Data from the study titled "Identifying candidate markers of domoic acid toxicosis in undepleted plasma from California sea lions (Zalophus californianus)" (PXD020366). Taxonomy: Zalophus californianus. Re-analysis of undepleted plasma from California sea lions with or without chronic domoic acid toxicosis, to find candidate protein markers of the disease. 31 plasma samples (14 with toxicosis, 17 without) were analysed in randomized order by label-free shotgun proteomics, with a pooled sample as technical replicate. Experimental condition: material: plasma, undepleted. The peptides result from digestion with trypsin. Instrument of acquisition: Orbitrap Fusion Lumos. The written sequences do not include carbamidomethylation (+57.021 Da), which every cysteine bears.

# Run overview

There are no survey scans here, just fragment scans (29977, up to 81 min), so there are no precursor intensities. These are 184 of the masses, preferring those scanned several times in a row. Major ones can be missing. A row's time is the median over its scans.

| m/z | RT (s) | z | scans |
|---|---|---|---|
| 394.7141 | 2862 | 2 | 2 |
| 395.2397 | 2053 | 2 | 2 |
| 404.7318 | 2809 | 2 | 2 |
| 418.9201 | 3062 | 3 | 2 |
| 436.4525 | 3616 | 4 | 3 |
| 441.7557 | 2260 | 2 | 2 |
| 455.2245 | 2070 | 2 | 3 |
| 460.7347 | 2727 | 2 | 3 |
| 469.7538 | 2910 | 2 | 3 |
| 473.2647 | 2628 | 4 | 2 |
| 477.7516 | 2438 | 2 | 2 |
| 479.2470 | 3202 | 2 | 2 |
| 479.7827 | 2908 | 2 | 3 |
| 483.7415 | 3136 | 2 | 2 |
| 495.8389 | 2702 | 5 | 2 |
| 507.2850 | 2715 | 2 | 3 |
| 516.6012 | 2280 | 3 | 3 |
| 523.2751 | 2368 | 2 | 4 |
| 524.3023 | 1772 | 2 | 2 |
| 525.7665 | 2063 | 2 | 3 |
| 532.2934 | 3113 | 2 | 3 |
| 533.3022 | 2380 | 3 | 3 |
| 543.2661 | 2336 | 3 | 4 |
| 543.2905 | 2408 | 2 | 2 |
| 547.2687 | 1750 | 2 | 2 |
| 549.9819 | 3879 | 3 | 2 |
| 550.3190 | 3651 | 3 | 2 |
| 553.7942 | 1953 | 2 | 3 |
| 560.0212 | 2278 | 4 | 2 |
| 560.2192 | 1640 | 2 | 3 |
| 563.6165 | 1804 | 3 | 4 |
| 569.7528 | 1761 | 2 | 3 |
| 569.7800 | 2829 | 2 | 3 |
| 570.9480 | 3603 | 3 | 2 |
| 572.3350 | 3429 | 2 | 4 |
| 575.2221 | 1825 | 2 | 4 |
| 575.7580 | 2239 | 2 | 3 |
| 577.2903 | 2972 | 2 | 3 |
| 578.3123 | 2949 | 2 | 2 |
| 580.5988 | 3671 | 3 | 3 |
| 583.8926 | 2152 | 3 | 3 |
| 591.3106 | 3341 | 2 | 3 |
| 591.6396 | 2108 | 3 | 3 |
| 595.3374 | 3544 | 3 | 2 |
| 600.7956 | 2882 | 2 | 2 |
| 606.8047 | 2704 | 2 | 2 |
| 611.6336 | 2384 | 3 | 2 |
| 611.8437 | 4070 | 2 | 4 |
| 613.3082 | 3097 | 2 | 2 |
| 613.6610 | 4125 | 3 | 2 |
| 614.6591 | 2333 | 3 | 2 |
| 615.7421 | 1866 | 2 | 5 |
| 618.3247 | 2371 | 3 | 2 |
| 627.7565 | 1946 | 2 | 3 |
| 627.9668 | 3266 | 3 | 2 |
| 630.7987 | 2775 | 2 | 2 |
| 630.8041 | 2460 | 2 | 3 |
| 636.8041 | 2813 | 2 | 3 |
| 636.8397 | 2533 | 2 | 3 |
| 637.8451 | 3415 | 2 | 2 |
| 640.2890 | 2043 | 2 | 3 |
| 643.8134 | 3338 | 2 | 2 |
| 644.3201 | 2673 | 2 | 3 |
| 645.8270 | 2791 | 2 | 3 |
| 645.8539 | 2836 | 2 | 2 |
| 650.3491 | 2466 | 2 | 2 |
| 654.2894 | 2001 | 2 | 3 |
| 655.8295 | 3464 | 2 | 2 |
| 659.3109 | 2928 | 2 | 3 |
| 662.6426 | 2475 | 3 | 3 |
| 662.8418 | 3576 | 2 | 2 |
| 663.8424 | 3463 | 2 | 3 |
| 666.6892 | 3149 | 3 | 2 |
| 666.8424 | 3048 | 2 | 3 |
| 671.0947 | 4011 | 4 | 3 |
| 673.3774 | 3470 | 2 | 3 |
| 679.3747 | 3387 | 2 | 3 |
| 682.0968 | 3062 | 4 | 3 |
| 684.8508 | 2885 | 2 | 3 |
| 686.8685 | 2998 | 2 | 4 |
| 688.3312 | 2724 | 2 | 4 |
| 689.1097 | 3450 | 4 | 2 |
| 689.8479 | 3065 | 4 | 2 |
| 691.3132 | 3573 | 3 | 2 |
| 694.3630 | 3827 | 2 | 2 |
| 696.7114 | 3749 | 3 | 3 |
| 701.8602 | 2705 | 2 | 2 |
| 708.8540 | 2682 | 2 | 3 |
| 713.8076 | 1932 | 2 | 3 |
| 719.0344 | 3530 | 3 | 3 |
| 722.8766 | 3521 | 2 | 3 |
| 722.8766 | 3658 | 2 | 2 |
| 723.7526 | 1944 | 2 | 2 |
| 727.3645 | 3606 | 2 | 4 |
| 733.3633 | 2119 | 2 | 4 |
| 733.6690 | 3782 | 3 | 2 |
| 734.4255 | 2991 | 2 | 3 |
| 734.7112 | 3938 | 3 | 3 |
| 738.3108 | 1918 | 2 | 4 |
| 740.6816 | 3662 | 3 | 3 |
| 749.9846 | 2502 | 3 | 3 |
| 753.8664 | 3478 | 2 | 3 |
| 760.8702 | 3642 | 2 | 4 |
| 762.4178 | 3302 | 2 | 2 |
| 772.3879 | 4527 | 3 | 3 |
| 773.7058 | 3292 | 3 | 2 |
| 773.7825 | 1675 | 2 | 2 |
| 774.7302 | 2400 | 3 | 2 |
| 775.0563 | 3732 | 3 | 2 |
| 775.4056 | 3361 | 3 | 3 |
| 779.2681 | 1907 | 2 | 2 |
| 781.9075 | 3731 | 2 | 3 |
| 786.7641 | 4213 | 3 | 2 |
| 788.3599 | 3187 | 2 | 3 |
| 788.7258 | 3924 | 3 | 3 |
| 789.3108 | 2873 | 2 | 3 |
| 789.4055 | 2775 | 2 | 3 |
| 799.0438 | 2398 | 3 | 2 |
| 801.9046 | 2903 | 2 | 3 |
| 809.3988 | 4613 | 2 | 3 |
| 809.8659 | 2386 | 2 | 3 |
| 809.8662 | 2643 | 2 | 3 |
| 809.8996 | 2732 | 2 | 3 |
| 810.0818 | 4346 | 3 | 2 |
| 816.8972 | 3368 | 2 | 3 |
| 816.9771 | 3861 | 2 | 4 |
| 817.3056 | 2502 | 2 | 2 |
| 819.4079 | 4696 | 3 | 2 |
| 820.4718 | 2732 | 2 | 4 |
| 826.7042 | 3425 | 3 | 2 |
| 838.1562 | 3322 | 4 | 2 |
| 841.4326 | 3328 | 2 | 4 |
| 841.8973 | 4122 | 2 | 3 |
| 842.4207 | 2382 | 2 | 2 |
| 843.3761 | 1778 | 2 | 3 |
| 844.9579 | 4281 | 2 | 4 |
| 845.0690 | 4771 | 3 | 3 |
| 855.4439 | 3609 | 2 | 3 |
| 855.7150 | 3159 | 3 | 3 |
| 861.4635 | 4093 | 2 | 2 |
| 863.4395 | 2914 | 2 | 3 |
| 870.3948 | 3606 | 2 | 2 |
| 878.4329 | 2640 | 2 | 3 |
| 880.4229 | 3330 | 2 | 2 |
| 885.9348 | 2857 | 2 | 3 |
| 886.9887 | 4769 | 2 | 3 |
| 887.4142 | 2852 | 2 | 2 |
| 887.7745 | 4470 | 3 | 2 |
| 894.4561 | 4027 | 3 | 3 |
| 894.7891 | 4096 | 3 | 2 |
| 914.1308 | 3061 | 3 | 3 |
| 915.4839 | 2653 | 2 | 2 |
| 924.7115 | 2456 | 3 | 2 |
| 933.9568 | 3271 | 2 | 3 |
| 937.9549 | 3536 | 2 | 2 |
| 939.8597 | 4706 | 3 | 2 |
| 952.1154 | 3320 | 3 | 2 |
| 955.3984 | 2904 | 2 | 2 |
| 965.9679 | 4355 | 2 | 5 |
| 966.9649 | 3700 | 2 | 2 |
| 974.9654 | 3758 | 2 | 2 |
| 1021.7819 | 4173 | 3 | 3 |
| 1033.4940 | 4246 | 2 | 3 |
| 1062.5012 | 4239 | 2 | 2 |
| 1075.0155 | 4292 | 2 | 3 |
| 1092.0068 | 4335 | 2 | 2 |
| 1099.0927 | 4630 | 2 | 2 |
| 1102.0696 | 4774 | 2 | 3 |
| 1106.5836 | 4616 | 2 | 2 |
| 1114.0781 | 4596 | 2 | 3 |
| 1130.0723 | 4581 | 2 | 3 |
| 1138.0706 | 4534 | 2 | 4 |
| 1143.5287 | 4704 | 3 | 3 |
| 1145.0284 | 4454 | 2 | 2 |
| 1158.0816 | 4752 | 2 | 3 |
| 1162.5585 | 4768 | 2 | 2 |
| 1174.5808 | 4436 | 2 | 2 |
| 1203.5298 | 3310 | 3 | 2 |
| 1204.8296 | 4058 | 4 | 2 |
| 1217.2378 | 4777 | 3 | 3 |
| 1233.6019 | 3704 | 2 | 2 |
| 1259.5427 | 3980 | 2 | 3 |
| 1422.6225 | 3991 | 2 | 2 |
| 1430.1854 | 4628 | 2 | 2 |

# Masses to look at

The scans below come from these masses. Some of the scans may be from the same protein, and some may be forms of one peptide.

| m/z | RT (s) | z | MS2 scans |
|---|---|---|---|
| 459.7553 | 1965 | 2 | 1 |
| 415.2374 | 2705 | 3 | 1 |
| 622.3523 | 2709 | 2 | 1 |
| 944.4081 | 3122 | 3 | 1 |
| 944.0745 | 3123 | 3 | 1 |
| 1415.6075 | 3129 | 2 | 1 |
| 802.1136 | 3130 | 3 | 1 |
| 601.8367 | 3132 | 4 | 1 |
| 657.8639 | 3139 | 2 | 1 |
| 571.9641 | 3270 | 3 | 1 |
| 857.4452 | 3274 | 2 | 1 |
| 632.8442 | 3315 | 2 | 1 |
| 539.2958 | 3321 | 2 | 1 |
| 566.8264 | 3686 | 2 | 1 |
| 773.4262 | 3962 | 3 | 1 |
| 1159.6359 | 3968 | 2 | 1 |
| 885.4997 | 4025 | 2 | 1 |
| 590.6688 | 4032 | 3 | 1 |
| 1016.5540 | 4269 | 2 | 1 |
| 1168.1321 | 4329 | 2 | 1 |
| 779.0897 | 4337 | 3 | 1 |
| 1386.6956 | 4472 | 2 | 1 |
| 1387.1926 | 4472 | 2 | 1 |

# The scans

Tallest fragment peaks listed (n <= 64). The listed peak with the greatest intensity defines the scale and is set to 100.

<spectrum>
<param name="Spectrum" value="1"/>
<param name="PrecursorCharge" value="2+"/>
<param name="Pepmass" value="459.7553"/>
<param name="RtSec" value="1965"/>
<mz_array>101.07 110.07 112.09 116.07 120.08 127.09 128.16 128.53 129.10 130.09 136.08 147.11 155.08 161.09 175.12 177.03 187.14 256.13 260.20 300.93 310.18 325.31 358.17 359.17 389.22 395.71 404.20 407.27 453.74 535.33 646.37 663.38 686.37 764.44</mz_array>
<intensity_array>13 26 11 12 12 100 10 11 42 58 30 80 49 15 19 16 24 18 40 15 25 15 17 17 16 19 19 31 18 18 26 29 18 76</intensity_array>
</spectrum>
Putative peptide: GPTQQFIK
P(correct): 99%
Protein: Pregnancy zone protein-like isoform X1 (LOC113922136, A0A6J2D000)
Annotated peaks: 101.07 imm Q; 120.08 imm F; 127.09 a2; 129.10 y1-H2O; 130.09 y1-NH3; 147.11 y1; 155.08 b2; 256.13 b3; 260.20 y2; 358.17 TQQ internal; 389.22 QFI internal; 404.20 QQF internal; 407.27 y3; 535.33 y4; 663.38 y5; 764.44 y6

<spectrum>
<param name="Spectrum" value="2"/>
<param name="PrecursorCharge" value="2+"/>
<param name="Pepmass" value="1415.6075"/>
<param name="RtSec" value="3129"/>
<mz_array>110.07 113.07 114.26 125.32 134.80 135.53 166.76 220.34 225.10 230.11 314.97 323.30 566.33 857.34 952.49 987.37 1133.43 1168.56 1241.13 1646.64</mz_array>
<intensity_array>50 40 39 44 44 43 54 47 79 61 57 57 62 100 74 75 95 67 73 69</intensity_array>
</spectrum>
Putative peptide: HSQNTCEEFSQQADSEGCFTQLVK
P(correct): 60%
Protein: Pregnancy zone protein-like isoform X1 (LOC113922136, A0A6J2D000), if the peptide is right
Annotated peaks: 110.07 imm H; 225.10 b2; 952.49 y8; 1133.43 b9; 1168.56 y10

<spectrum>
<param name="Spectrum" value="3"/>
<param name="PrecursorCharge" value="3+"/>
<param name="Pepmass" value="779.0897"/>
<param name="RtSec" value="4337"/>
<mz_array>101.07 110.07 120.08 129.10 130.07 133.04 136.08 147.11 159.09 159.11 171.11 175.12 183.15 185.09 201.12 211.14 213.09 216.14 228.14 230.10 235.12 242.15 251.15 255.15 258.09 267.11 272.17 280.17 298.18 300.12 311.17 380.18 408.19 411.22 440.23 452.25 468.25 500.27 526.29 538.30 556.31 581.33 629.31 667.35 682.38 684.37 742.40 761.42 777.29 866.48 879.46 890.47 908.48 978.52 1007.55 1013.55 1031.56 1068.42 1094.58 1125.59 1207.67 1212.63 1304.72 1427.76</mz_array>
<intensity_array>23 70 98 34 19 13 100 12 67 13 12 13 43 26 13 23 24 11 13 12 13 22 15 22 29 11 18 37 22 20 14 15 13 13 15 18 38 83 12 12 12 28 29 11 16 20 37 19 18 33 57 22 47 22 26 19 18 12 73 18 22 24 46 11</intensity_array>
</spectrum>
Putative peptide: LQGGLSQLSFPLSVEPTLGTYK
P(correct): 99%
Protein: Pregnancy zone protein-like isoform X1 (LOC113922136, A0A6J2D000)
Annotated peaks: 101.07 imm Q; 120.08 imm F; 129.10 y1-H2O; 136.08 imm Y; 147.11 y1; 171.11 GL internal; 183.15 PL-CO internal; 201.12 LS internal; 211.14 PL internal; 228.14 GGL internal; 242.15 b2; 280.17 PLS-H2O internal; 298.18 PLS internal; 411.22 y3; 452.25 b5-NH3; 468.25 y4; 526.29 PLSVE internal; 538.30 b6-H2O; 556.31 b6; 581.33 y5; 667.35 b7-NH3; 682.38 y6; 684.37 b7; 761.42 y7-H2O; 866.48 b9-H2O; 908.48 y8; 1007.55 y9; 1013.55 b10-H2O; 1031.56 b10; 1094.58 y10; 1207.67 y11; 1304.72 y12
Looks chimeric with: DPSPCYGYQWLSAEHEEADHTAHLVFSLSKSFVHLEPMPR (6+, m/z 778.86): 175.12 y1; 213.09 b2; 272.17 y2; 300.12 b3; 500.27 y4; 629.31 y5; 742.40 y6; 777.29 b7; 879.46 y7; 978.52 y8; 1068.42 b9; 1125.59 y9; 1212.63 y10; 1427.76 y12

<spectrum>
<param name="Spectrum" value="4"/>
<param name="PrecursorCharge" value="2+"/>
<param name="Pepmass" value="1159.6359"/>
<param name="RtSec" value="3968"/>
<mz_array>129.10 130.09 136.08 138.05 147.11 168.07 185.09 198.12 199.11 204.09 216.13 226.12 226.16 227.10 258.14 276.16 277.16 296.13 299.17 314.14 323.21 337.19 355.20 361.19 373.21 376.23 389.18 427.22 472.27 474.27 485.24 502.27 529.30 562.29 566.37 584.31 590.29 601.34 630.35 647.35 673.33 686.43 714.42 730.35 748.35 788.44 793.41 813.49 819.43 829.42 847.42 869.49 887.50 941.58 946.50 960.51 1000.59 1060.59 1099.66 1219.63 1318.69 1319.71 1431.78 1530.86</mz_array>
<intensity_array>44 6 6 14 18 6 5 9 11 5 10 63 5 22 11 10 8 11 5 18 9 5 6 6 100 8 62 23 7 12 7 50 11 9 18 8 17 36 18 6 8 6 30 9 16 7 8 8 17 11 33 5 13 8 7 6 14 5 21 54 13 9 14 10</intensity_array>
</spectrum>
Putative peptide: ASKPQYLVLVPSELYTGVPEK
P(correct): 99%
Protein: Pregnancy zone protein-like isoform X1 (LOC113922136, A0A6J2D000)
Annotated peaks: 129.10 y1-H2O; 130.09 y1-NH3; 136.08 imm Y; 147.11 y1; 258.14 y2-H2O; 276.16 y2; 296.13 PSE-H2O internal; 314.14 PSE internal; 355.20 y3-H2O; 373.21 y3; 376.23 YLV internal; 389.18 PQY internal; 427.22 PSEL internal; 472.27 y4; 502.27 PQYL internal; 529.30 y5; 590.29 PSELY internal; 601.34 PQYLV internal; 630.35 y6; 714.42 PQYLVL internal; 788.44 b7; 793.41 y7; 869.49 b8-H2O; 887.50 b8; 1000.59 b9; 1099.66 b10; 1219.63 y11; 1318.69 y12; 1431.78 y13; 1530.86 y14

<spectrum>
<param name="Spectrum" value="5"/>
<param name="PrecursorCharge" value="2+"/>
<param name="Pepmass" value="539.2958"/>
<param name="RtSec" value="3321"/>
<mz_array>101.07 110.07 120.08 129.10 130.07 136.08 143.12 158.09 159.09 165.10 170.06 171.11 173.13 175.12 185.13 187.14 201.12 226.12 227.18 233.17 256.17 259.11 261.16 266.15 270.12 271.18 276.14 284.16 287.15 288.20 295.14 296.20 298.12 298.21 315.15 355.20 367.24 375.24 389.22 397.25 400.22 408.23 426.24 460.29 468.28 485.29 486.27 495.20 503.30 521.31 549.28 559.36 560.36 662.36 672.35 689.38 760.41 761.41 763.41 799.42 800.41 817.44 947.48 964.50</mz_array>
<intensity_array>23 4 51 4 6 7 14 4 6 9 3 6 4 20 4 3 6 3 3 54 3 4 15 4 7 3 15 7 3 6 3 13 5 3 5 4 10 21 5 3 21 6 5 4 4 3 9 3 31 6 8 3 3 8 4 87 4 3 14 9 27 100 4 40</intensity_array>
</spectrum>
Putative peptide: IFQWQSLR
P(correct): 99%
Protein: Pregnancy zone protein-like isoform X1 (LOC113922136, A0A6J2D000)
Annotated peaks: 101.07 imm Q; 120.08 imm F; 158.09 y1-NH3; 159.09 imm W; 173.13 SL-CO internal; 175.12 y1; 201.12 SL internal; 233.17 a2; 261.16 b2; 271.18 y2-NH3; 276.14 FQ internal; 287.15 QW-CO internal; 288.20 y2; 315.15 QW internal; 375.24 y3; 389.22 b3; 400.22 y6-H2O 2+; 485.29 y4-H2O; 486.27 y4-NH3; 503.30 y4; 672.35 y5-NH3; 689.38 y5; 799.42 y6-H2O; 800.41 y6-NH3; 817.44 y6; 947.48 y7-NH3; 964.50 y7

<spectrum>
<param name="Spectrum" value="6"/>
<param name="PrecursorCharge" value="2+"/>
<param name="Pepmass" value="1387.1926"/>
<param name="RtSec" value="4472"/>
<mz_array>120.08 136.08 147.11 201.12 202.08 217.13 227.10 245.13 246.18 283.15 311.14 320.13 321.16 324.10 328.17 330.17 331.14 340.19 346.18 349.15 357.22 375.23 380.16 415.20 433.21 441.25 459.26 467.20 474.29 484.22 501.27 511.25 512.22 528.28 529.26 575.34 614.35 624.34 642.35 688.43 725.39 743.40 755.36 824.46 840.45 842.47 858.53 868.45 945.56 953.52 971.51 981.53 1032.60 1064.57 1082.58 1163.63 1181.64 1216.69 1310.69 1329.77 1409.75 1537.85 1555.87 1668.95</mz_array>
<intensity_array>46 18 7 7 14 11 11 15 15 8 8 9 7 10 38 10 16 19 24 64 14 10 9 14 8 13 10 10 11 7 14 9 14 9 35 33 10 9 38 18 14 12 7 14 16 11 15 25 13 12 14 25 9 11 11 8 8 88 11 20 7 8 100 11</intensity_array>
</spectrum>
Putative peptide: NSFYCSPFTLPELPSSSGLITVEVK isolated at M+1
P(correct): 99%
Protein: Pregnancy zone protein-like isoform X1 (LOC113922136, A0A6J2D000)
Annotated peaks: 120.08 imm F; 136.08 imm Y; 147.11 y1; 201.12 TV internal; 202.08 b2; 217.13 PF-CO internal; 227.10 PE internal; 245.13 PF internal; 246.18 y2; 283.15 FY-CO internal; 311.14 FY internal; 321.16 a3; 324.10 YC internal; 328.17 PFT-H2O internal; 330.17 TVE internal; 331.14 b3-H2O; 340.19 LPE internal; 346.18 PFT internal; 349.15 b3; 357.22 y3-H2O; 375.23 y3; 433.21 SPFT internal; 459.26 PFTL internal; 474.29 y4; 484.22 a4; 512.22 b4; 529.26 PSSSGL internal; 575.34 y5; 688.43 y6; 858.53 y8; 945.56 y9; 1032.60 y10; 1216.69 y12; 1329.77 y13; 1537.85 y15-H2O; 1555.87 y15; 1668.95 y16

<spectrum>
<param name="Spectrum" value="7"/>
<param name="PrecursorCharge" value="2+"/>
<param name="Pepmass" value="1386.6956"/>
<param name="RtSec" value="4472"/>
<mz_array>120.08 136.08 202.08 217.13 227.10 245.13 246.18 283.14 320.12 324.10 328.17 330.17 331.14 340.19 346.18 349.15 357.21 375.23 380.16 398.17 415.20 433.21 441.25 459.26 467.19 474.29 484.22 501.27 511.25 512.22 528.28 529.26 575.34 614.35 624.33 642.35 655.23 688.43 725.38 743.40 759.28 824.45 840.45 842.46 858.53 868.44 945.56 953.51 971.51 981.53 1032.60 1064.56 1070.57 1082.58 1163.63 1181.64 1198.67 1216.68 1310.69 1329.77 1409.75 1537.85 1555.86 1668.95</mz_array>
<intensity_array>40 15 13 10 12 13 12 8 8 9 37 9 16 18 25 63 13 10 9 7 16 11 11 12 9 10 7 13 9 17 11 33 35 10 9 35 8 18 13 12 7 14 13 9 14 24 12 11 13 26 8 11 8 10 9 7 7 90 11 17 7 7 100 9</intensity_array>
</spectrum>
Putative peptide: NSFYCSPFTLPELPSSSGLITVEVK
P(correct): 99%
Protein: Pregnancy zone protein-like isoform X1 (LOC113922136, A0A6J2D000)
Annotated peaks: 120.08 imm F; 136.08 imm Y; 202.08 b2; 217.13 PF-CO internal; 227.10 PE internal; 245.13 PF internal; 246.18 y2; 324.10 YC internal; 328.17 PFT-H2O internal; 330.17 TVE internal; 331.14 b3-H2O; 340.19 LPE internal; 346.18 PFT internal; 349.15 b3; 357.21 y3-H2O; 375.23 y3; 380.16 SFY-H2O internal; 398.17 SFY internal; 433.21 SPFT internal; 459.26 PFTL internal; 474.29 y4; 484.22 a4; 512.22 b4; 529.26 PSSSGL internal; 575.34 y5; 688.43 y6; 759.28 b6; 858.53 y8; 945.56 y9; 1032.60 y10; 1198.67 y12-H2O; 1216.68 y12; 1329.77 y13; 1537.85 y15-H2O; 1555.86 y15; 1668.95 y16

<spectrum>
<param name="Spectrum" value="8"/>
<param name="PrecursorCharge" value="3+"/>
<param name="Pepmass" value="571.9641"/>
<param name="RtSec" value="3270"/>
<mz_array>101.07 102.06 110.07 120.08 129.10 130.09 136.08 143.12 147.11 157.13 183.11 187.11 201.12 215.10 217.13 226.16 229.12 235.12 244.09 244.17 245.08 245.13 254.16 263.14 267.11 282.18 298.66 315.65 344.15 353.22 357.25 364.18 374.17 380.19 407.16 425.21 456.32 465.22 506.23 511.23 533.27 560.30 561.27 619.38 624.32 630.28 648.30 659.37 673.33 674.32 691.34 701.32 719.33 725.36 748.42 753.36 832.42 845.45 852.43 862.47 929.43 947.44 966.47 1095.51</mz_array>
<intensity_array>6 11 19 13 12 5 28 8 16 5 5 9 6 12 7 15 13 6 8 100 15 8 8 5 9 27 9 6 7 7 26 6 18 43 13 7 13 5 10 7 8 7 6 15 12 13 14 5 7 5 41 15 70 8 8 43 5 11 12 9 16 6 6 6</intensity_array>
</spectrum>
Putative peptide: IEHPFEVNEYVLPK
P(correct): 99%
Protein: Pregnancy zone protein-like isoform X1 (LOC113922136, A0A6J2D000)
Annotated peaks: 102.06 imm E; 110.07 imm H; 120.08 imm F; 129.10 y1-H2O; 130.09 y1-NH3; 136.08 imm Y; 147.11 y1; 201.12 EV-CO internal; 217.13 PF-CO internal; 226.16 y2-H2O; 229.12 EV internal; 235.12 HP internal; 244.09 NE internal; 244.17 y2; 245.13 PF internal; 263.14 YV internal; 267.11 EH internal; 357.25 y3; 374.17 PFE internal; 380.19 b3; 407.16 NEY internal; 456.32 y4; 506.23 VNEY internal; 511.23 EHPF internal; 619.38 y5; 624.32 b5; 725.36 a6; 748.42 y6; 753.36 b6; 845.45 y7-NH3; 852.43 b7; 862.47 y7; 966.47 b8; 1095.51 b9

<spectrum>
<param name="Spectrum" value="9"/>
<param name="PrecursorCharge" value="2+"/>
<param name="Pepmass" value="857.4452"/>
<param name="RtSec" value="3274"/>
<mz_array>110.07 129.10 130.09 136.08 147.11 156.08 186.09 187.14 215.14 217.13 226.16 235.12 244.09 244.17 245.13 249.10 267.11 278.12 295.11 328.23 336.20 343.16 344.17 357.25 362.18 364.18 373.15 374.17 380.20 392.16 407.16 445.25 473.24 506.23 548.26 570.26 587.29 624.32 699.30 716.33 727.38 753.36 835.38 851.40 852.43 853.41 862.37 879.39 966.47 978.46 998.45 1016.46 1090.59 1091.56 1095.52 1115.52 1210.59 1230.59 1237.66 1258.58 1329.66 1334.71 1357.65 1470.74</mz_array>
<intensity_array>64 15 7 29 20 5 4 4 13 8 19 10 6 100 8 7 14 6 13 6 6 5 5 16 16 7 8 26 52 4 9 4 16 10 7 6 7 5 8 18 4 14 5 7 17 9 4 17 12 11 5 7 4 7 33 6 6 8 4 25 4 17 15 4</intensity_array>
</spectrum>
Same neutral mass as scan 8, in a different charge state and at about the same time. Recurring here: scan 8's b5, b6, b7, b8, b9, y1, y2 and y3.
Putative peptide: IEHPFEVNEYVLPK
P(correct): 99%
Protein: Pregnancy zone protein-like isoform X1 (LOC113922136, A0A6J2D000)
Annotated peaks: 110.07 imm H; 129.10 y1-H2O; 130.09 y1-NH3; 136.08 imm Y; 147.11 y1; 215.14 a2; 217.13 PF-CO internal; 226.16 y2-H2O; 235.12 HP internal; 244.09 NE internal; 244.17 y2; 245.13 PF internal; 249.10 EH-H2O internal; 267.11 EH internal; 343.16 EVN internal; 357.25 y3; 362.18 b3-H2O; 374.17 PFE internal; 380.20 b3; 407.16 NEY internal; 473.24 PFEV internal; 506.23 VNEY internal; 548.26 b9 2+; 587.29 PFEVN internal; 624.32 b5; 716.33 PFEVNE internal; 727.38 y12-H2O 2+; 753.36 b6; 852.43 b7; 966.47 b8; 1090.59 y9; 1095.52 b9; 1230.59 a10; 1237.66 y10; 1258.58 b10; 1329.66 a11; 1334.71 y11; 1357.65 b11; 1470.74 b12

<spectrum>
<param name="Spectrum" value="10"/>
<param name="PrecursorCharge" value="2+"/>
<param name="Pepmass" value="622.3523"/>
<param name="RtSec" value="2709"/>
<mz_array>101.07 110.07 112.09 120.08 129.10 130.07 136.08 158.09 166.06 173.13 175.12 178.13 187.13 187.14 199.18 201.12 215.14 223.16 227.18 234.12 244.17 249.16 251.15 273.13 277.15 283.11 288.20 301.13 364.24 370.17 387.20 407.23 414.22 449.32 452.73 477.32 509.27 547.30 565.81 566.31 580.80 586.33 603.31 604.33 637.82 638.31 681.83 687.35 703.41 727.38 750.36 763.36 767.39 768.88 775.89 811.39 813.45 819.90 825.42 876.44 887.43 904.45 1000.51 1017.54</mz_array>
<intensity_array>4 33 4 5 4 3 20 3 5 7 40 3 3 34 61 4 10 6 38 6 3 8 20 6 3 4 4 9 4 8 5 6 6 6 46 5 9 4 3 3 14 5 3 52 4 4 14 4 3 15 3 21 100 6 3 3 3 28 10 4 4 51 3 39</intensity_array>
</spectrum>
Putative peptide: IILHYGMQIR
P(correct): 99%
Protein: Pregnancy zone protein-like isoform X1 (LOC113922136, A0A6J2D000)
Annotated peaks: 101.07 imm Q; 110.07 imm H; 112.09 imm R-NH3; 136.08 imm Y; 158.09 y1-NH3; 175.12 y1; 199.18 a2; 223.16 LH-CO internal; 227.18 b2; 251.15 LH internal; 273.13 HY-CO internal; 288.20 y2; 301.13 HY internal; 364.24 ILH internal; 414.22 LHY internal; 449.32 a4; 452.73 y7 2+; 477.32 b4; 509.27 y8 2+; 547.30 y4; 565.81 y9 2+; 566.31 y9 2+ 13C; 604.33 y5; 750.36 y6-NH3; 767.39 y6; 904.45 y7; 1000.51 y8-NH3; 1017.54 y8

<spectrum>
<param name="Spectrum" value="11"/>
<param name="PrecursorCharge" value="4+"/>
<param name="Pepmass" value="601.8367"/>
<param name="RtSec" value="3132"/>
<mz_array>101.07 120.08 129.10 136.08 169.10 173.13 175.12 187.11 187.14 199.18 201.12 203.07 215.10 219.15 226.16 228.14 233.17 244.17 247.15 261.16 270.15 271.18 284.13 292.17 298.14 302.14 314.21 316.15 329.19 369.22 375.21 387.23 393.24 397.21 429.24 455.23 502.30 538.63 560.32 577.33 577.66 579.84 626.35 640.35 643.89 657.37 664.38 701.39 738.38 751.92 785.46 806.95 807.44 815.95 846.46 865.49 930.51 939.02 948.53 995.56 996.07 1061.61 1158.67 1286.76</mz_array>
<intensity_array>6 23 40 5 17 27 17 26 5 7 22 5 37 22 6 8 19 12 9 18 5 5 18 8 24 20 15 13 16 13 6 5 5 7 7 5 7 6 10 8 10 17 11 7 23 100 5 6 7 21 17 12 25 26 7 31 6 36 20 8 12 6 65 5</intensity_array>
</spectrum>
Putative peptide: VDSLIFVQTDKPIYKPGQTVR
P(correct): 99%
Protein: Pregnancy zone protein-like isoform X1 (LOC113922136, A0A6J2D000)
Annotated peaks: 101.07 imm Q; 120.08 imm F; 136.08 imm Y; 173.13 SL-CO internal; 175.12 y1; 187.11 a2; 201.12 SL internal; 203.07 DS internal; 215.10 b2; 219.15 FV-CO internal; 226.16 KP internal; 228.14 VQ internal; 233.17 IF-CO internal; 247.15 FV internal; 261.16 IF internal; 284.13 b3-H2O; 292.17 YK internal; 298.14 DSL-H2O internal; 302.14 b3; 314.21 SLI internal; 316.15 DSL internal; 329.19 y6 2+; 375.21 FVQ internal; 393.24 y7 2+; 397.21 b4-H2O; 429.24 DSLI internal; 502.30 KPIY internal; 560.32 y5; 577.33 y15 3+; 577.66 y15 3+ 13C; 579.84 y10 2+; 626.35 y16 3+; 643.89 y11 2+; 657.37 y6; 701.39 y12 2+; 751.92 y13 2+; 785.46 y7; 806.95 y14-H2O 2+; 807.44 y14-NH3 2+; 815.95 y14 2+; 865.49 y15 2+; 930.51 y8-H2O; 939.02 y16 2+; 948.53 y8; 995.56 y17 2+; 996.07 y17 2+ 13C; 1061.61 y9; 1158.67 y10; 1286.76 y11

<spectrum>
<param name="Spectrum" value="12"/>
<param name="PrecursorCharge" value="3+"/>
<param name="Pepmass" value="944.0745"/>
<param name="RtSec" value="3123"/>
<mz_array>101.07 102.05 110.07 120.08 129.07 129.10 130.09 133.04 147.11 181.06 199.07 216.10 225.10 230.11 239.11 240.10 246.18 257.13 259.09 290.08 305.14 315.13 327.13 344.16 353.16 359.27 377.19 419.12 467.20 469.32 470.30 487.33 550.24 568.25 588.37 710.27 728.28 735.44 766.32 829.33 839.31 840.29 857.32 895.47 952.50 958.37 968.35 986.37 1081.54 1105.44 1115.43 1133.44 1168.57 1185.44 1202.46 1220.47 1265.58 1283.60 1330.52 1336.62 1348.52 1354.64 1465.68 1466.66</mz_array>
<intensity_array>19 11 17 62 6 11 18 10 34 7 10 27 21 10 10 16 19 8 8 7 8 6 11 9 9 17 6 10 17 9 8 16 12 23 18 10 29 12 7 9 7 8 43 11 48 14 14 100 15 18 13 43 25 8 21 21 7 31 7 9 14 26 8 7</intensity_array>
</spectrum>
Putative peptide: HSQNTCEEFSQQADSEGCFTQLVK
P(correct): 99%
Protein: Pregnancy zone protein-like isoform X1 (LOC113922136, A0A6J2D000)
Annotated peaks: 101.07 imm Q; 102.05 imm E; 110.07 imm H; 120.08 imm F; 129.10 y1-H2O; 130.09 y1-NH3; 133.04 imm C(cam); 147.11 y1; 216.10 SQ internal; 225.10 b2; 230.11 TQ internal; 246.18 y2; 257.13 QQ internal; 259.09 EE internal; 290.08 CE internal; 315.13 QAD internal; 344.16 QNT internal; 353.16 b3; 359.27 y3; 377.19 FTQ internal; 419.12 CEE internal; 467.20 b4; 469.32 y4-H2O; 487.33 y4; 550.24 b5-H2O; 568.25 b5; 588.37 y5; 710.27 b6-H2O; 728.28 b6; 735.44 y6; 829.33 a7; 839.31 b7-H2O; 840.29 b7-NH3; 857.32 b7; 895.47 y7; 952.50 y8; 958.37 a8; 968.35 b8-H2O; 986.37 b8; 1081.54 y9; 1105.44 a9; 1115.43 b9-H2O; 1133.44 b9; 1168.57 y10; 1202.46 b10-H2O; 1220.47 b10; 1265.58 y11-H2O; 1283.60 y11; 1330.52 b11-H2O; 1336.62 y12-H2O; 1348.52 b11; 1354.64 y12; 1465.68 y13-NH3

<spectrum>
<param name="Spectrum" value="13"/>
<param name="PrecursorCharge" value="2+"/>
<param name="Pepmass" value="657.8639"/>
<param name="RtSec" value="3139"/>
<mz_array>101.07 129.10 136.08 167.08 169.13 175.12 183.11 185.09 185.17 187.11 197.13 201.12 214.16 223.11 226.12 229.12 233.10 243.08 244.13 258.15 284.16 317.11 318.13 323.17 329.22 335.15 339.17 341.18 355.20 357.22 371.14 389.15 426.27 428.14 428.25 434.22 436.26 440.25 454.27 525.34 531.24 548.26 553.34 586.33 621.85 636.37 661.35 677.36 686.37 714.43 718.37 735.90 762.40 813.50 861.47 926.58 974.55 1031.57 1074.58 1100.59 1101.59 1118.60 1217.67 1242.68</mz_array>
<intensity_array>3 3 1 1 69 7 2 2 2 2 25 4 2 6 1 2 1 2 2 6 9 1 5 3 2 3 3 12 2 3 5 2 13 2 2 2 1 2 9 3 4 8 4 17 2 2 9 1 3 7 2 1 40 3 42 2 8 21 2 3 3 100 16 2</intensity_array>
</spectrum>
Putative peptide: PVSGLVTINVCR
P(correct): 99%
Protein: Pregnancy zone protein-like isoform X1 (LOC113922136, A0A6J2D000)
Annotated peaks: 169.13 a2; 175.12 y1; 183.11 VT-H2O internal; 187.11 VS internal; 197.13 b2; 201.12 VT internal; 226.12 VSG-H2O internal; 244.13 VSG internal; 258.15 SGL internal; 284.16 b3; 318.13 y2-NH3; 323.17 b4-H2O; 335.15 y2; 341.18 b4; 357.22 VSGL internal; 426.27 a5; 428.25 VTIN internal; 434.22 y3; 436.26 b5-H2O; 454.27 b5; 525.34 a6; 531.24 y4-NH3; 548.26 y4; 553.34 b6; 661.35 y5; 762.40 y6; 861.47 y7; 974.55 y8; 1031.57 y9; 1100.59 y10-H2O; 1101.59 y10-NH3; 1118.60 y10; 1217.67 y11

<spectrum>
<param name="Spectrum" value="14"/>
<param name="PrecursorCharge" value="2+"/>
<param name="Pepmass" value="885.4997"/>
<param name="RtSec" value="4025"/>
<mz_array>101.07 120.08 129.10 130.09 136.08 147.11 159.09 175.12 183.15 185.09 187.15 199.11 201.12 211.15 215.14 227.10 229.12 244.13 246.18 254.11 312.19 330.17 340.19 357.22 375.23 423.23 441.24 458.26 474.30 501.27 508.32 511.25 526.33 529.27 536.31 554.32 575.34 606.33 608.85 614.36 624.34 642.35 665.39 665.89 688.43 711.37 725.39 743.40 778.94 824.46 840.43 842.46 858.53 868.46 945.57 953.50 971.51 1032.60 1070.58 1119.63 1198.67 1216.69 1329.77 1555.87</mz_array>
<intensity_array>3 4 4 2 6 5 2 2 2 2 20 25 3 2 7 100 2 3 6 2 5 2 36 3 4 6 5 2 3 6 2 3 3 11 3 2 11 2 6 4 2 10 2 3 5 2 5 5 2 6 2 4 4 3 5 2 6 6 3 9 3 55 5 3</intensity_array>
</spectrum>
Against scan 7, the neutral mass is about 1002.39 Da lighter. Recurring here: that scan's y5, y6, y8, y9, y10, y12, y13 and y15.
Putative peptide: TLPELPSSSGLITVEVK
P(correct): 99%
Protein: Pregnancy zone protein-like isoform X1 (LOC113922136, A0A6J2D000)
Annotated peaks: 129.10 y1-H2O; 130.09 y1-NH3; 147.11 y1; 187.15 a2; 215.14 b2; 246.18 y2; 312.19 b3; 330.17 TVE internal; 340.19 LPE internal; 357.22 y3-H2O; 375.23 y3; 423.23 b4-H2O; 441.24 b4; 474.30 y4; 526.33 a5; 529.27 PSSSGL internal; 536.31 b5-H2O; 554.32 b5; 575.34 y5; 608.85 y12 2+; 665.39 y13 2+; 665.89 y13 2+ 13C; 688.43 y6; 858.53 y8; 945.57 y9; 1032.60 y10; 1119.63 y11; 1198.67 y12-H2O; 1216.69 y12; 1329.77 y13; 1555.87 y15

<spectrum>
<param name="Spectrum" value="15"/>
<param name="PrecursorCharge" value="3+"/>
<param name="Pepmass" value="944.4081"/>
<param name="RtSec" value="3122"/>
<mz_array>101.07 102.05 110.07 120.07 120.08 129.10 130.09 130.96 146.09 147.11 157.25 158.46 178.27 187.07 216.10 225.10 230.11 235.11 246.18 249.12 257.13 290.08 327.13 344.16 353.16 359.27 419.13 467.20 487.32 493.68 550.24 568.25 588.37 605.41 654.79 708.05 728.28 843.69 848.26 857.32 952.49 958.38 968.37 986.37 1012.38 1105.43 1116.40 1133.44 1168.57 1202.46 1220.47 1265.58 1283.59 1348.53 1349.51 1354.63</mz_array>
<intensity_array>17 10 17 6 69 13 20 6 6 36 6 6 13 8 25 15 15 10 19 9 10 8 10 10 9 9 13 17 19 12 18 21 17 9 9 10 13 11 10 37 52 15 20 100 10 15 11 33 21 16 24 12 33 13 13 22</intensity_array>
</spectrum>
Putative peptide: HSQNTCEEFSQQADSEGCFTQLVK isolated at M+1
P(correct): 98%
Protein: Pregnancy zone protein-like isoform X1 (LOC113922136, A0A6J2D000)
Annotated peaks: 101.07 imm Q; 102.05 imm E; 110.07 imm H; 120.08 imm F; 129.10 y1-H2O; 130.09 y1-NH3; 147.11 y1; 187.07 AD internal; 216.10 SQ internal; 225.10 b2; 230.11 TQ internal; 235.11 FS internal; 246.18 y2; 249.12 FT internal; 257.13 QQ internal; 290.08 CE internal; 344.16 QNT internal; 353.16 b3; 359.27 y3; 467.20 b4; 487.32 y4; 493.68 b8 2+; 550.24 b5-H2O; 568.25 b5; 588.37 y5; 728.28 b6; 857.32 b7; 952.49 y8; 958.38 a8; 968.37 b17 2+; 986.37 b8; 1116.40 b9-NH3; 1133.44 b9; 1168.57 y10; 1202.46 b10-H2O; 1220.47 b10; 1265.58 y11-H2O; 1283.59 y11; 1348.53 b11; 1354.63 y12

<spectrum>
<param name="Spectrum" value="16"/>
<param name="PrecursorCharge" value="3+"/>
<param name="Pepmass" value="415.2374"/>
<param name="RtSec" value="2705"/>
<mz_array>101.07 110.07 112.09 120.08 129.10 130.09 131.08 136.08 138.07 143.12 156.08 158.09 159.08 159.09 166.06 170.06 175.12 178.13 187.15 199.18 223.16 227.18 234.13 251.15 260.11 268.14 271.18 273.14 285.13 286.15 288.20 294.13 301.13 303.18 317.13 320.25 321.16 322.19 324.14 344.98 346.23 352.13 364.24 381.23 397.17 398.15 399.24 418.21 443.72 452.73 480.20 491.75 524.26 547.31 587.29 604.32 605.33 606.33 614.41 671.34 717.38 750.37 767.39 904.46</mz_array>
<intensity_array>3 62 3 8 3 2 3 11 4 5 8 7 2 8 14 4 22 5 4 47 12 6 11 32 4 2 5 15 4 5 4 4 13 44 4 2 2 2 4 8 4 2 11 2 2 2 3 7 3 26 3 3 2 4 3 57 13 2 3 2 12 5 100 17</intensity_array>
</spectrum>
The same neutral mass as scan 10, at another charge and at about the same time. Recurring here: that scan's b2, y1, y2, y4, y6, y7 and y7 2+.
Putative peptide: IILHYGMQIR
P(correct): 99%
Protein: Pregnancy zone protein-like isoform X1 (LOC113922136, A0A6J2D000)
Annotated peaks: 101.07 imm Q; 110.07 imm H; 112.09 imm R-NH3; 136.08 imm Y; 158.09 y1-NH3; 175.12 y1; 199.18 a2; 223.16 LH-CO internal; 227.18 b2; 251.15 LH internal; 260.11 MQ internal; 271.18 y2-NH3; 273.14 HY-CO internal; 288.20 y2; 301.13 HY internal; 317.13 GMQ internal; 352.13 YGM internal; 364.24 ILH internal; 399.24 y3-NH3; 452.73 y7 2+; 547.31 y4; 750.37 y6-NH3; 767.39 y6; 904.46 y7

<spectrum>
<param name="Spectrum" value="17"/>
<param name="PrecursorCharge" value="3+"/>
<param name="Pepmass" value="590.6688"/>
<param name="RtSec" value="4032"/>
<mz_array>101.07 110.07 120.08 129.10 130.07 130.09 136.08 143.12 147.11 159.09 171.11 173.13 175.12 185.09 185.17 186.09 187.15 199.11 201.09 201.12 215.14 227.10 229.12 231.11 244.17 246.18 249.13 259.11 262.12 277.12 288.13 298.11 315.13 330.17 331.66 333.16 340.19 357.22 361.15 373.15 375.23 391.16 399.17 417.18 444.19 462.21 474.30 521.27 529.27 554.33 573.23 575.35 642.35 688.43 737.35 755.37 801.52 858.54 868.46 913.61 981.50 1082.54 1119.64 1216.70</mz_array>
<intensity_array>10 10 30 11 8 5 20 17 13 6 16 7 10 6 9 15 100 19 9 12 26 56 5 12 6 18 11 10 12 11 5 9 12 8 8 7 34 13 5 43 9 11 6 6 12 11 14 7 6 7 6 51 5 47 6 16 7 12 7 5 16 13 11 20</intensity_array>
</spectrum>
The same neutral mass as scan 14, at another charge and at about the same time. Shared peaks include that scan's y2, y3, y4, y5, y6, y8, y11 and y12.
Putative peptide: TLPELPSSSGLITVEVK
P(correct): 99%
Protein: Pregnancy zone protein-like isoform X1 (LOC113922136, A0A6J2D000)
Annotated peaks: 129.10 y1-H2O; 130.09 y1-NH3; 147.11 y1; 187.15 a2; 215.14 b2; 246.18 y2; 330.17 TVE internal; 340.19 LPE internal; 357.22 y3-H2O; 375.23 y3; 474.30 y4; 529.27 PSSSGL internal; 554.33 b5; 575.35 y5; 688.43 y6; 801.52 y7; 858.54 y8; 1119.64 y11; 1216.70 y12

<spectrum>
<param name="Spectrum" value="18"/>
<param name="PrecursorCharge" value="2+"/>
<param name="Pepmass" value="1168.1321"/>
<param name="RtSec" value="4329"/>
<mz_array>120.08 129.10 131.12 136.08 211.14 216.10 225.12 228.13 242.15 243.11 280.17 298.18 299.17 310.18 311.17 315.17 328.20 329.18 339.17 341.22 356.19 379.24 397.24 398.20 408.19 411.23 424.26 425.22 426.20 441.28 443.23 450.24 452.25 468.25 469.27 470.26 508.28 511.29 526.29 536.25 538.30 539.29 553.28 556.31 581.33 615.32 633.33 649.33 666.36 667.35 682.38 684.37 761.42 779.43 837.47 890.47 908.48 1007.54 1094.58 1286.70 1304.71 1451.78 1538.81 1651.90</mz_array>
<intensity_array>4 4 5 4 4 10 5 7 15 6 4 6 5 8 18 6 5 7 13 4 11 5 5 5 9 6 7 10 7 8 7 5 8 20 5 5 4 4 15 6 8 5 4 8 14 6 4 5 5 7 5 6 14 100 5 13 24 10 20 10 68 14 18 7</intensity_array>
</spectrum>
Same neutral mass as scan 3, at another charge and at about the same time. The peaks in common include scan 3's y3, y4, y5, y6, y8, y9, y10 and y12.
Putative peptide: LQGGLSQLSFPLSVEPTLGTYK
P(correct): 99%
Protein: Pregnancy zone protein-like isoform X1 (LOC113922136, A0A6J2D000)
Annotated peaks: 120.08 imm F; 129.10 y1-H2O; 136.08 imm Y; 211.14 PL internal; 216.10 SQ internal; 225.12 b2-NH3; 228.13 GGL internal; 242.15 b2; 243.11 QGG internal; 280.17 PLS-H2O internal; 298.18 PLS internal; 299.17 b3; 310.18 y2; 311.17 LSQ-H2O internal; 315.17 GGLS internal; 328.20 a4; 329.18 LSQ internal; 339.17 b4-NH3; 356.19 b4; 397.24 PLSV internal; 411.23 y3; 441.28 a5; 450.24 y4-H2O; 452.25 b5-NH3; 468.25 y4; 469.27 b5; 470.26 PTLGT internal; 526.29 PLSVE internal; 538.30 b6-H2O; 539.29 b6-NH3; 556.31 b6; 581.33 y5; 633.33 PTLGTY internal; 666.36 b7-H2O; 667.35 b7-NH3; 682.38 y6; 684.37 b7; 761.42 y7-H2O; 779.43 y7; 908.48 y8; 1007.54 y9; 1094.58 y10; 1286.70 y12-H2O; 1304.71 y12; 1451.78 y13; 1538.81 y14; 1651.90 y15

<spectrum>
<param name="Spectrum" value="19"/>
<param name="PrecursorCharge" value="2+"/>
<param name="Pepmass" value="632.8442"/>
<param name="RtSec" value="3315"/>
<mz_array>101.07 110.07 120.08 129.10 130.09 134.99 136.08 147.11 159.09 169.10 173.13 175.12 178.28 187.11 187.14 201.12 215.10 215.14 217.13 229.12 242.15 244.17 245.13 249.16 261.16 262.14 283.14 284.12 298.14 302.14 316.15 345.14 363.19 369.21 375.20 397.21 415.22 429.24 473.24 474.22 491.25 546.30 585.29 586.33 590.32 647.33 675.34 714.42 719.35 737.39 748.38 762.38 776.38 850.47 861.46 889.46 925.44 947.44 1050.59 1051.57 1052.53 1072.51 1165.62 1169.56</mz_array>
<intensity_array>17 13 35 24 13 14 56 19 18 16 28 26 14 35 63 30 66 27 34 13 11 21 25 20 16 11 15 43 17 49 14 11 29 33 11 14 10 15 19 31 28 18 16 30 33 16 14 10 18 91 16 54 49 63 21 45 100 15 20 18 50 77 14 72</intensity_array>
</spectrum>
Compared with scan 11, this peptide measures about 1139.64 Da lighter. Shared peaks include that scan's b2 and b3. Moved by the same mass: scan 11's y11 to 147.11 (y1 here).
Putative peptide: VDSLIFVQTDK
P(correct): 99%
Protein: Pregnancy zone protein-like isoform X1 (LOC113922136, A0A6J2D000)
Annotated peaks: 101.07 imm Q; 120.08 imm F; 129.10 y1-H2O; 130.09 y1-NH3; 147.11 y1; 187.11 a2; 215.10 b2; 262.14 y2; 284.12 b3-H2O; 298.14 DSL-H2O internal; 302.14 b3; 316.15 DSL internal; 345.14 QTD internal; 363.19 y3; 375.20 FVQ internal; 397.21 b4-H2O; 415.22 b4; 473.24 y4-H2O; 474.22 y4-NH3; 491.25 y4; 590.32 y5; 737.39 y6; 850.47 y7; 1050.59 y9; 1165.62 y10

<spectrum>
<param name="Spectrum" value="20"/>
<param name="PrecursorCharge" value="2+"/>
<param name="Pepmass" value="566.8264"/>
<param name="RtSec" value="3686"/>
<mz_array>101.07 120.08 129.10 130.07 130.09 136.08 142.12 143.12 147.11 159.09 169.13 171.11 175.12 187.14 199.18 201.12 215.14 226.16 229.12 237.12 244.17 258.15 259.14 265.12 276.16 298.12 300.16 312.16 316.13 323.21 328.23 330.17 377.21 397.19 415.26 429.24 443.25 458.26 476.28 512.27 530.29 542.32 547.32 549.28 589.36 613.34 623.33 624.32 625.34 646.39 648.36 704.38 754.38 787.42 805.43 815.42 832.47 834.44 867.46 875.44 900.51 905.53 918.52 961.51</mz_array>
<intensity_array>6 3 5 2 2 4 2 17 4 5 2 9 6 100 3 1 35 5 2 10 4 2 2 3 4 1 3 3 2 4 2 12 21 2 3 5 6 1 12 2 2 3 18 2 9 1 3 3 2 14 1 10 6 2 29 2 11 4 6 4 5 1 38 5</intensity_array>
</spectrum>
Putative peptide: TLLTDLVTEK
P(correct): 99%
Protein: Pregnancy zone protein-like isoform X1 (LOC113922136, A0A6J2D000)
Annotated peaks: 129.10 y1-H2O; 130.09 y1-NH3; 147.11 y1; 187.14 a2; 201.12 VT internal; 215.14 b2; 229.12 DL internal; 258.15 y2-H2O; 276.16 y2; 312.16 LTD-H2O internal; 328.23 b3; 330.17 LTD internal; 377.21 y3; 429.24 TDLV internal; 443.25 LLTD internal; 458.26 y4-H2O; 476.28 y4; 589.36 y5; 704.38 y6; 787.42 y7-H2O; 805.43 y7; 900.51 y8-H2O; 918.52 y8

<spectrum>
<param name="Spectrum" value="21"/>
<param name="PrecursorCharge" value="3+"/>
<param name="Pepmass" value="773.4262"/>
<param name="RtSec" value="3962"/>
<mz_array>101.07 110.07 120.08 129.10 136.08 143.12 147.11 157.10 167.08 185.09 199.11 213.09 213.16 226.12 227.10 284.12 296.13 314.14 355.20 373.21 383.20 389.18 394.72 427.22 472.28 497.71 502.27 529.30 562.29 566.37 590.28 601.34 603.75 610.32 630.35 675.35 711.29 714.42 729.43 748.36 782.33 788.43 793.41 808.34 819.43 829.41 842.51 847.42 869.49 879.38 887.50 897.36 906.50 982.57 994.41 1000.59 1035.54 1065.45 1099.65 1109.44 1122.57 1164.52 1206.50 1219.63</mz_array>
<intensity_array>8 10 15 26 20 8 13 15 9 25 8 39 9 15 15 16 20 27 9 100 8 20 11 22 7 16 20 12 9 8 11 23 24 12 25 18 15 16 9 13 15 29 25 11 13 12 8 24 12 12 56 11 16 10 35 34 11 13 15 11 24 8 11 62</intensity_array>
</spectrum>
Same neutral mass as scan 4, at another charge and at about the same time. Recurring here: scan 4's b10, y1, y3, y4, y5, y6, y7 and y11.
Putative peptide: ASKPQYLVLVPSELYTGVPEK
P(correct): 99%
Protein: Pregnancy zone protein-like isoform X1 (LOC113922136, A0A6J2D000)
Annotated peaks: 101.07 imm Q; 129.10 y1-H2O; 136.08 imm Y; 147.11 y1; 157.10 GV internal; 167.08 PS-H2O internal; 185.09 PS internal; 199.11 PE-CO internal; 213.16 LV internal; 226.12 PQ internal; 227.10 PE internal; 296.13 PSE-H2O internal; 314.14 PSE internal; 355.20 y3-H2O; 373.21 y3; 383.20 GVPE internal; 389.18 PQY internal; 394.72 b7 2+; 427.22 PSEL internal; 472.28 y4; 502.27 PQYL internal; 529.30 y5; 590.28 PSELY internal; 601.34 PQYLV internal; 610.32 y11 2+; 630.35 y6; 675.35 b6; 714.42 PQYLVL internal; 788.43 b7; 793.41 y7; 869.49 b8-H2O; 887.50 b8; 906.50 y8; 982.57 b9-H2O; 1000.59 b9; 1035.54 y9; 1099.65 b10; 1122.57 y10; 1219.63 y11

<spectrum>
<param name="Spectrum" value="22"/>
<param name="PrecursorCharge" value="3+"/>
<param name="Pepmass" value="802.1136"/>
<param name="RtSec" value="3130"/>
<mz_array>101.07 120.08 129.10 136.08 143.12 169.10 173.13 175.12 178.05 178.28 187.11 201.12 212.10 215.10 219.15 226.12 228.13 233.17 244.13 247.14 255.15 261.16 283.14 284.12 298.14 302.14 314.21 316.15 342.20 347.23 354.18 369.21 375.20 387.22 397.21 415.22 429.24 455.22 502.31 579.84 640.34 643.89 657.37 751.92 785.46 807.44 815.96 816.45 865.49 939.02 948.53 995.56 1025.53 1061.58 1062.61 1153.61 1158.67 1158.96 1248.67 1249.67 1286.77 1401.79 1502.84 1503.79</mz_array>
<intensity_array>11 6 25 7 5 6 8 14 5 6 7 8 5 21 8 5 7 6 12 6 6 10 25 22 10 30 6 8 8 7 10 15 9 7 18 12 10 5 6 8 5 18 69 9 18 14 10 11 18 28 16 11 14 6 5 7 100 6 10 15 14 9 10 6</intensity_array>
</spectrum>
The same neutral mass as scan 11, at another charge and at about the same time. Recurring here: that scan's y10 2+, y11, y11 2+, y13 2+, y14 2+, y15 2+, y16 2+ and y17 2+.
Putative peptide: VDSLIFVQTDKPIYKPGQTVR
P(correct): 99%
Protein: Pregnancy zone protein-like isoform X1 (LOC113922136, A0A6J2D000)
Annotated peaks: 101.07 imm Q; 120.08 imm F; 136.08 imm Y; 173.13 SL-CO internal; 175.12 y1; 187.11 a2; 201.12 SL internal; 215.10 b2; 219.15 FV-CO internal; 228.13 VQ internal; 233.17 IF-CO internal; 244.13 DK internal; 247.14 FV internal; 261.16 IF internal; 283.14 PGQ internal; 284.12 b3-H2O; 298.14 DSL-H2O internal; 302.14 b3; 314.21 SLI internal; 316.15 DSL internal; 375.20 FVQ internal; 387.22 a4; 397.21 b4-H2O; 415.22 b4; 429.24 DSLI internal; 502.31 KPIY internal; 579.84 y10 2+; 640.34 y6-NH3; 643.89 y11 2+; 657.37 y6; 751.92 y13 2+; 785.46 y7; 807.44 y14-NH3 2+; 815.96 y14 2+; 865.49 y15 2+; 939.02 y16 2+; 948.53 y8; 995.56 y17 2+; 1158.67 y10; 1286.77 y11; 1401.79 y12; 1502.84 y13

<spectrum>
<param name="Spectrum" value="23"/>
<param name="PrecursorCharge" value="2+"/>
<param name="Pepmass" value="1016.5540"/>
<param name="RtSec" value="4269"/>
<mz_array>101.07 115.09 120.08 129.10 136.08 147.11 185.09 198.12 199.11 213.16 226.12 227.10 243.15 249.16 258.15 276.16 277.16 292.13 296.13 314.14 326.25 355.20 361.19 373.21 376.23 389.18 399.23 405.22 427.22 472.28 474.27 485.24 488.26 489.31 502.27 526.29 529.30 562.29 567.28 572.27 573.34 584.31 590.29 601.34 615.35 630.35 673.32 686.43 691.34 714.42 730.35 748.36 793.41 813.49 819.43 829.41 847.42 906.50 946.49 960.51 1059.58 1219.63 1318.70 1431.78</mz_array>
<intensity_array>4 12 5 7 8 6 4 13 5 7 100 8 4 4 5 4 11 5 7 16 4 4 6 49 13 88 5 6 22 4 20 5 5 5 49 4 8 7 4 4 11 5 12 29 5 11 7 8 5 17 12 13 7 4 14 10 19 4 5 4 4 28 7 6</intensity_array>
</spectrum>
Compared with scan 21, the neutral mass is about 286.16 Da lighter. Recurring here: that scan's y1, y3, y4, y5, y6, y7, y8 and y11. Moved by the same mass: that scan's b6 to 389.18 (b3 here), b7 to 502.27 (b4 here), b8 to 601.34 (b5 here), b9 to 714.42 (b6 here), b10 to 813.49 (b7 here).
Putative peptide: PQYLVLVPSELYTGVPEK
P(correct): 99%
Protein: Pregnancy zone protein-like isoform X1 (LOC113922136, A0A6J2D000)
Annotated peaks: 101.07 imm Q; 129.10 y1-H2O; 136.08 imm Y; 147.11 y1; 185.09 PS internal; 198.12 a2; 199.11 PE-CO internal; 213.16 LV internal; 226.12 b2; 227.10 PE internal; 249.16 YL-CO internal; 258.15 y2-H2O; 276.16 y2; 277.16 YL internal; 292.13 QY internal; 296.13 PSE-H2O internal; 314.14 PSE internal; 326.25 LVL internal; 355.20 y3-H2O; 361.19 a3; 373.21 y3; 376.23 YLV internal; 389.18 b3; 405.22 QYL internal; 427.22 PSEL internal; 472.28 y4; 474.27 a4; 485.24 b4-NH3; 489.31 YLVL internal; 502.27 b4; 529.30 y5; 573.34 a5; 584.31 b5-NH3; 590.29 PSELY internal; 601.34 b5; 630.35 y6; 686.43 a6; 691.34 PSELYT internal; 714.42 b6; 793.41 y7; 813.49 b7; 906.50 y8; 1219.63 y11; 1318.70 y12; 1431.78 y13

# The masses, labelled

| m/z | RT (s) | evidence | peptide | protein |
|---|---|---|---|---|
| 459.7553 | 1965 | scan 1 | GPTQQFIK | Pregnancy zone protein-like isoform X1 (A0A6J2D000) |
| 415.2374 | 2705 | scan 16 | IILHYGMQIR | Pregnancy zone protein-like isoform X1 (A0A6J2D000) |
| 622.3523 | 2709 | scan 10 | IILHYGMQIR | Pregnancy zone protein-like isoform X1 (A0A6J2D000) |
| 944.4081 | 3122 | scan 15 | HSQNTCEEFSQQADSEGCFTQLVK isolated at M+1 | Pregnancy zone protein-like isoform X1 (A0A6J2D000) |
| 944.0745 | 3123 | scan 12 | HSQNTCEEFSQQADSEGCFTQLVK | Pregnancy zone protein-like isoform X1 (A0A6J2D000) |
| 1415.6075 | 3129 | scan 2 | HSQNTCEEFSQQADSEGCFTQLVK (uncertain) | Pregnancy zone protein-like isoform X1 (A0A6J2D000), if the peptide is right |
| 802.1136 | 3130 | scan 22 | VDSLIFVQTDKPIYKPGQTVR | Pregnancy zone protein-like isoform X1 (A0A6J2D000) |
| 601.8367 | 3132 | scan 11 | VDSLIFVQTDKPIYKPGQTVR | Pregnancy zone protein-like isoform X1 (A0A6J2D000) |
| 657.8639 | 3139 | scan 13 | PVSGLVTINVCR | Pregnancy zone protein-like isoform X1 (A0A6J2D000) |
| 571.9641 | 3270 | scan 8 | IEHPFEVNEYVLPK | Pregnancy zone protein-like isoform X1 (A0A6J2D000) |
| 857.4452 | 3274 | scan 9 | IEHPFEVNEYVLPK | Pregnancy zone protein-like isoform X1 (A0A6J2D000) |
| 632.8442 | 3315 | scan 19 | VDSLIFVQTDK | Pregnancy zone protein-like isoform X1 (A0A6J2D000) |
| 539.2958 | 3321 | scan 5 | IFQWQSLR | Pregnancy zone protein-like isoform X1 (A0A6J2D000) |
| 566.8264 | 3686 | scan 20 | TLLTDLVTEK | Pregnancy zone protein-like isoform X1 (A0A6J2D000) |
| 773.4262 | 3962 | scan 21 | ASKPQYLVLVPSELYTGVPEK | Pregnancy zone protein-like isoform X1 (A0A6J2D000) |
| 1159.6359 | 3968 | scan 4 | ASKPQYLVLVPSELYTGVPEK | Pregnancy zone protein-like isoform X1 (A0A6J2D000) |
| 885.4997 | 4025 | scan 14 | TLPELPSSSGLITVEVK | Pregnancy zone protein-like isoform X1 (A0A6J2D000) |
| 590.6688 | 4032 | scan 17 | TLPELPSSSGLITVEVK | Pregnancy zone protein-like isoform X1 (A0A6J2D000) |
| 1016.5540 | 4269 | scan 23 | PQYLVLVPSELYTGVPEK | Pregnancy zone protein-like isoform X1 (A0A6J2D000) |
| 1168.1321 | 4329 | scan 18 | LQGGLSQLSFPLSVEPTLGTYK | Pregnancy zone protein-like isoform X1 (A0A6J2D000) |
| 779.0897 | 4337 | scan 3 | LQGGLSQLSFPLSVEPTLGTYK | Pregnancy zone protein-like isoform X1 (A0A6J2D000) |
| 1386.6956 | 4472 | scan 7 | NSFYCSPFTLPELPSSSGLITVEVK | Pregnancy zone protein-like isoform X1 (A0A6J2D000) |
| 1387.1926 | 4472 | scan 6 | NSFYCSPFTLPELPSSSGLITVEVK isolated at M+1 | Pregnancy zone protein-like isoform X1 (A0A6J2D000) |

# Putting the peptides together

- Scans 1, 3, 4, 5, 6, 7, 8, 9, 10, 11, 12, 13, 14, 15, 16, 17, 18, 19, 20, 21, 22 and 23: 14 peptides of Pregnancy zone protein-like isoform X1 (LOC113922136, A0A6J2D000). These scans cover residues 25-45, 61-113, 122-142, 172-201, 212-225, 256-267 and 280-303 of its 1478 residues. Scan 2 may belong here too.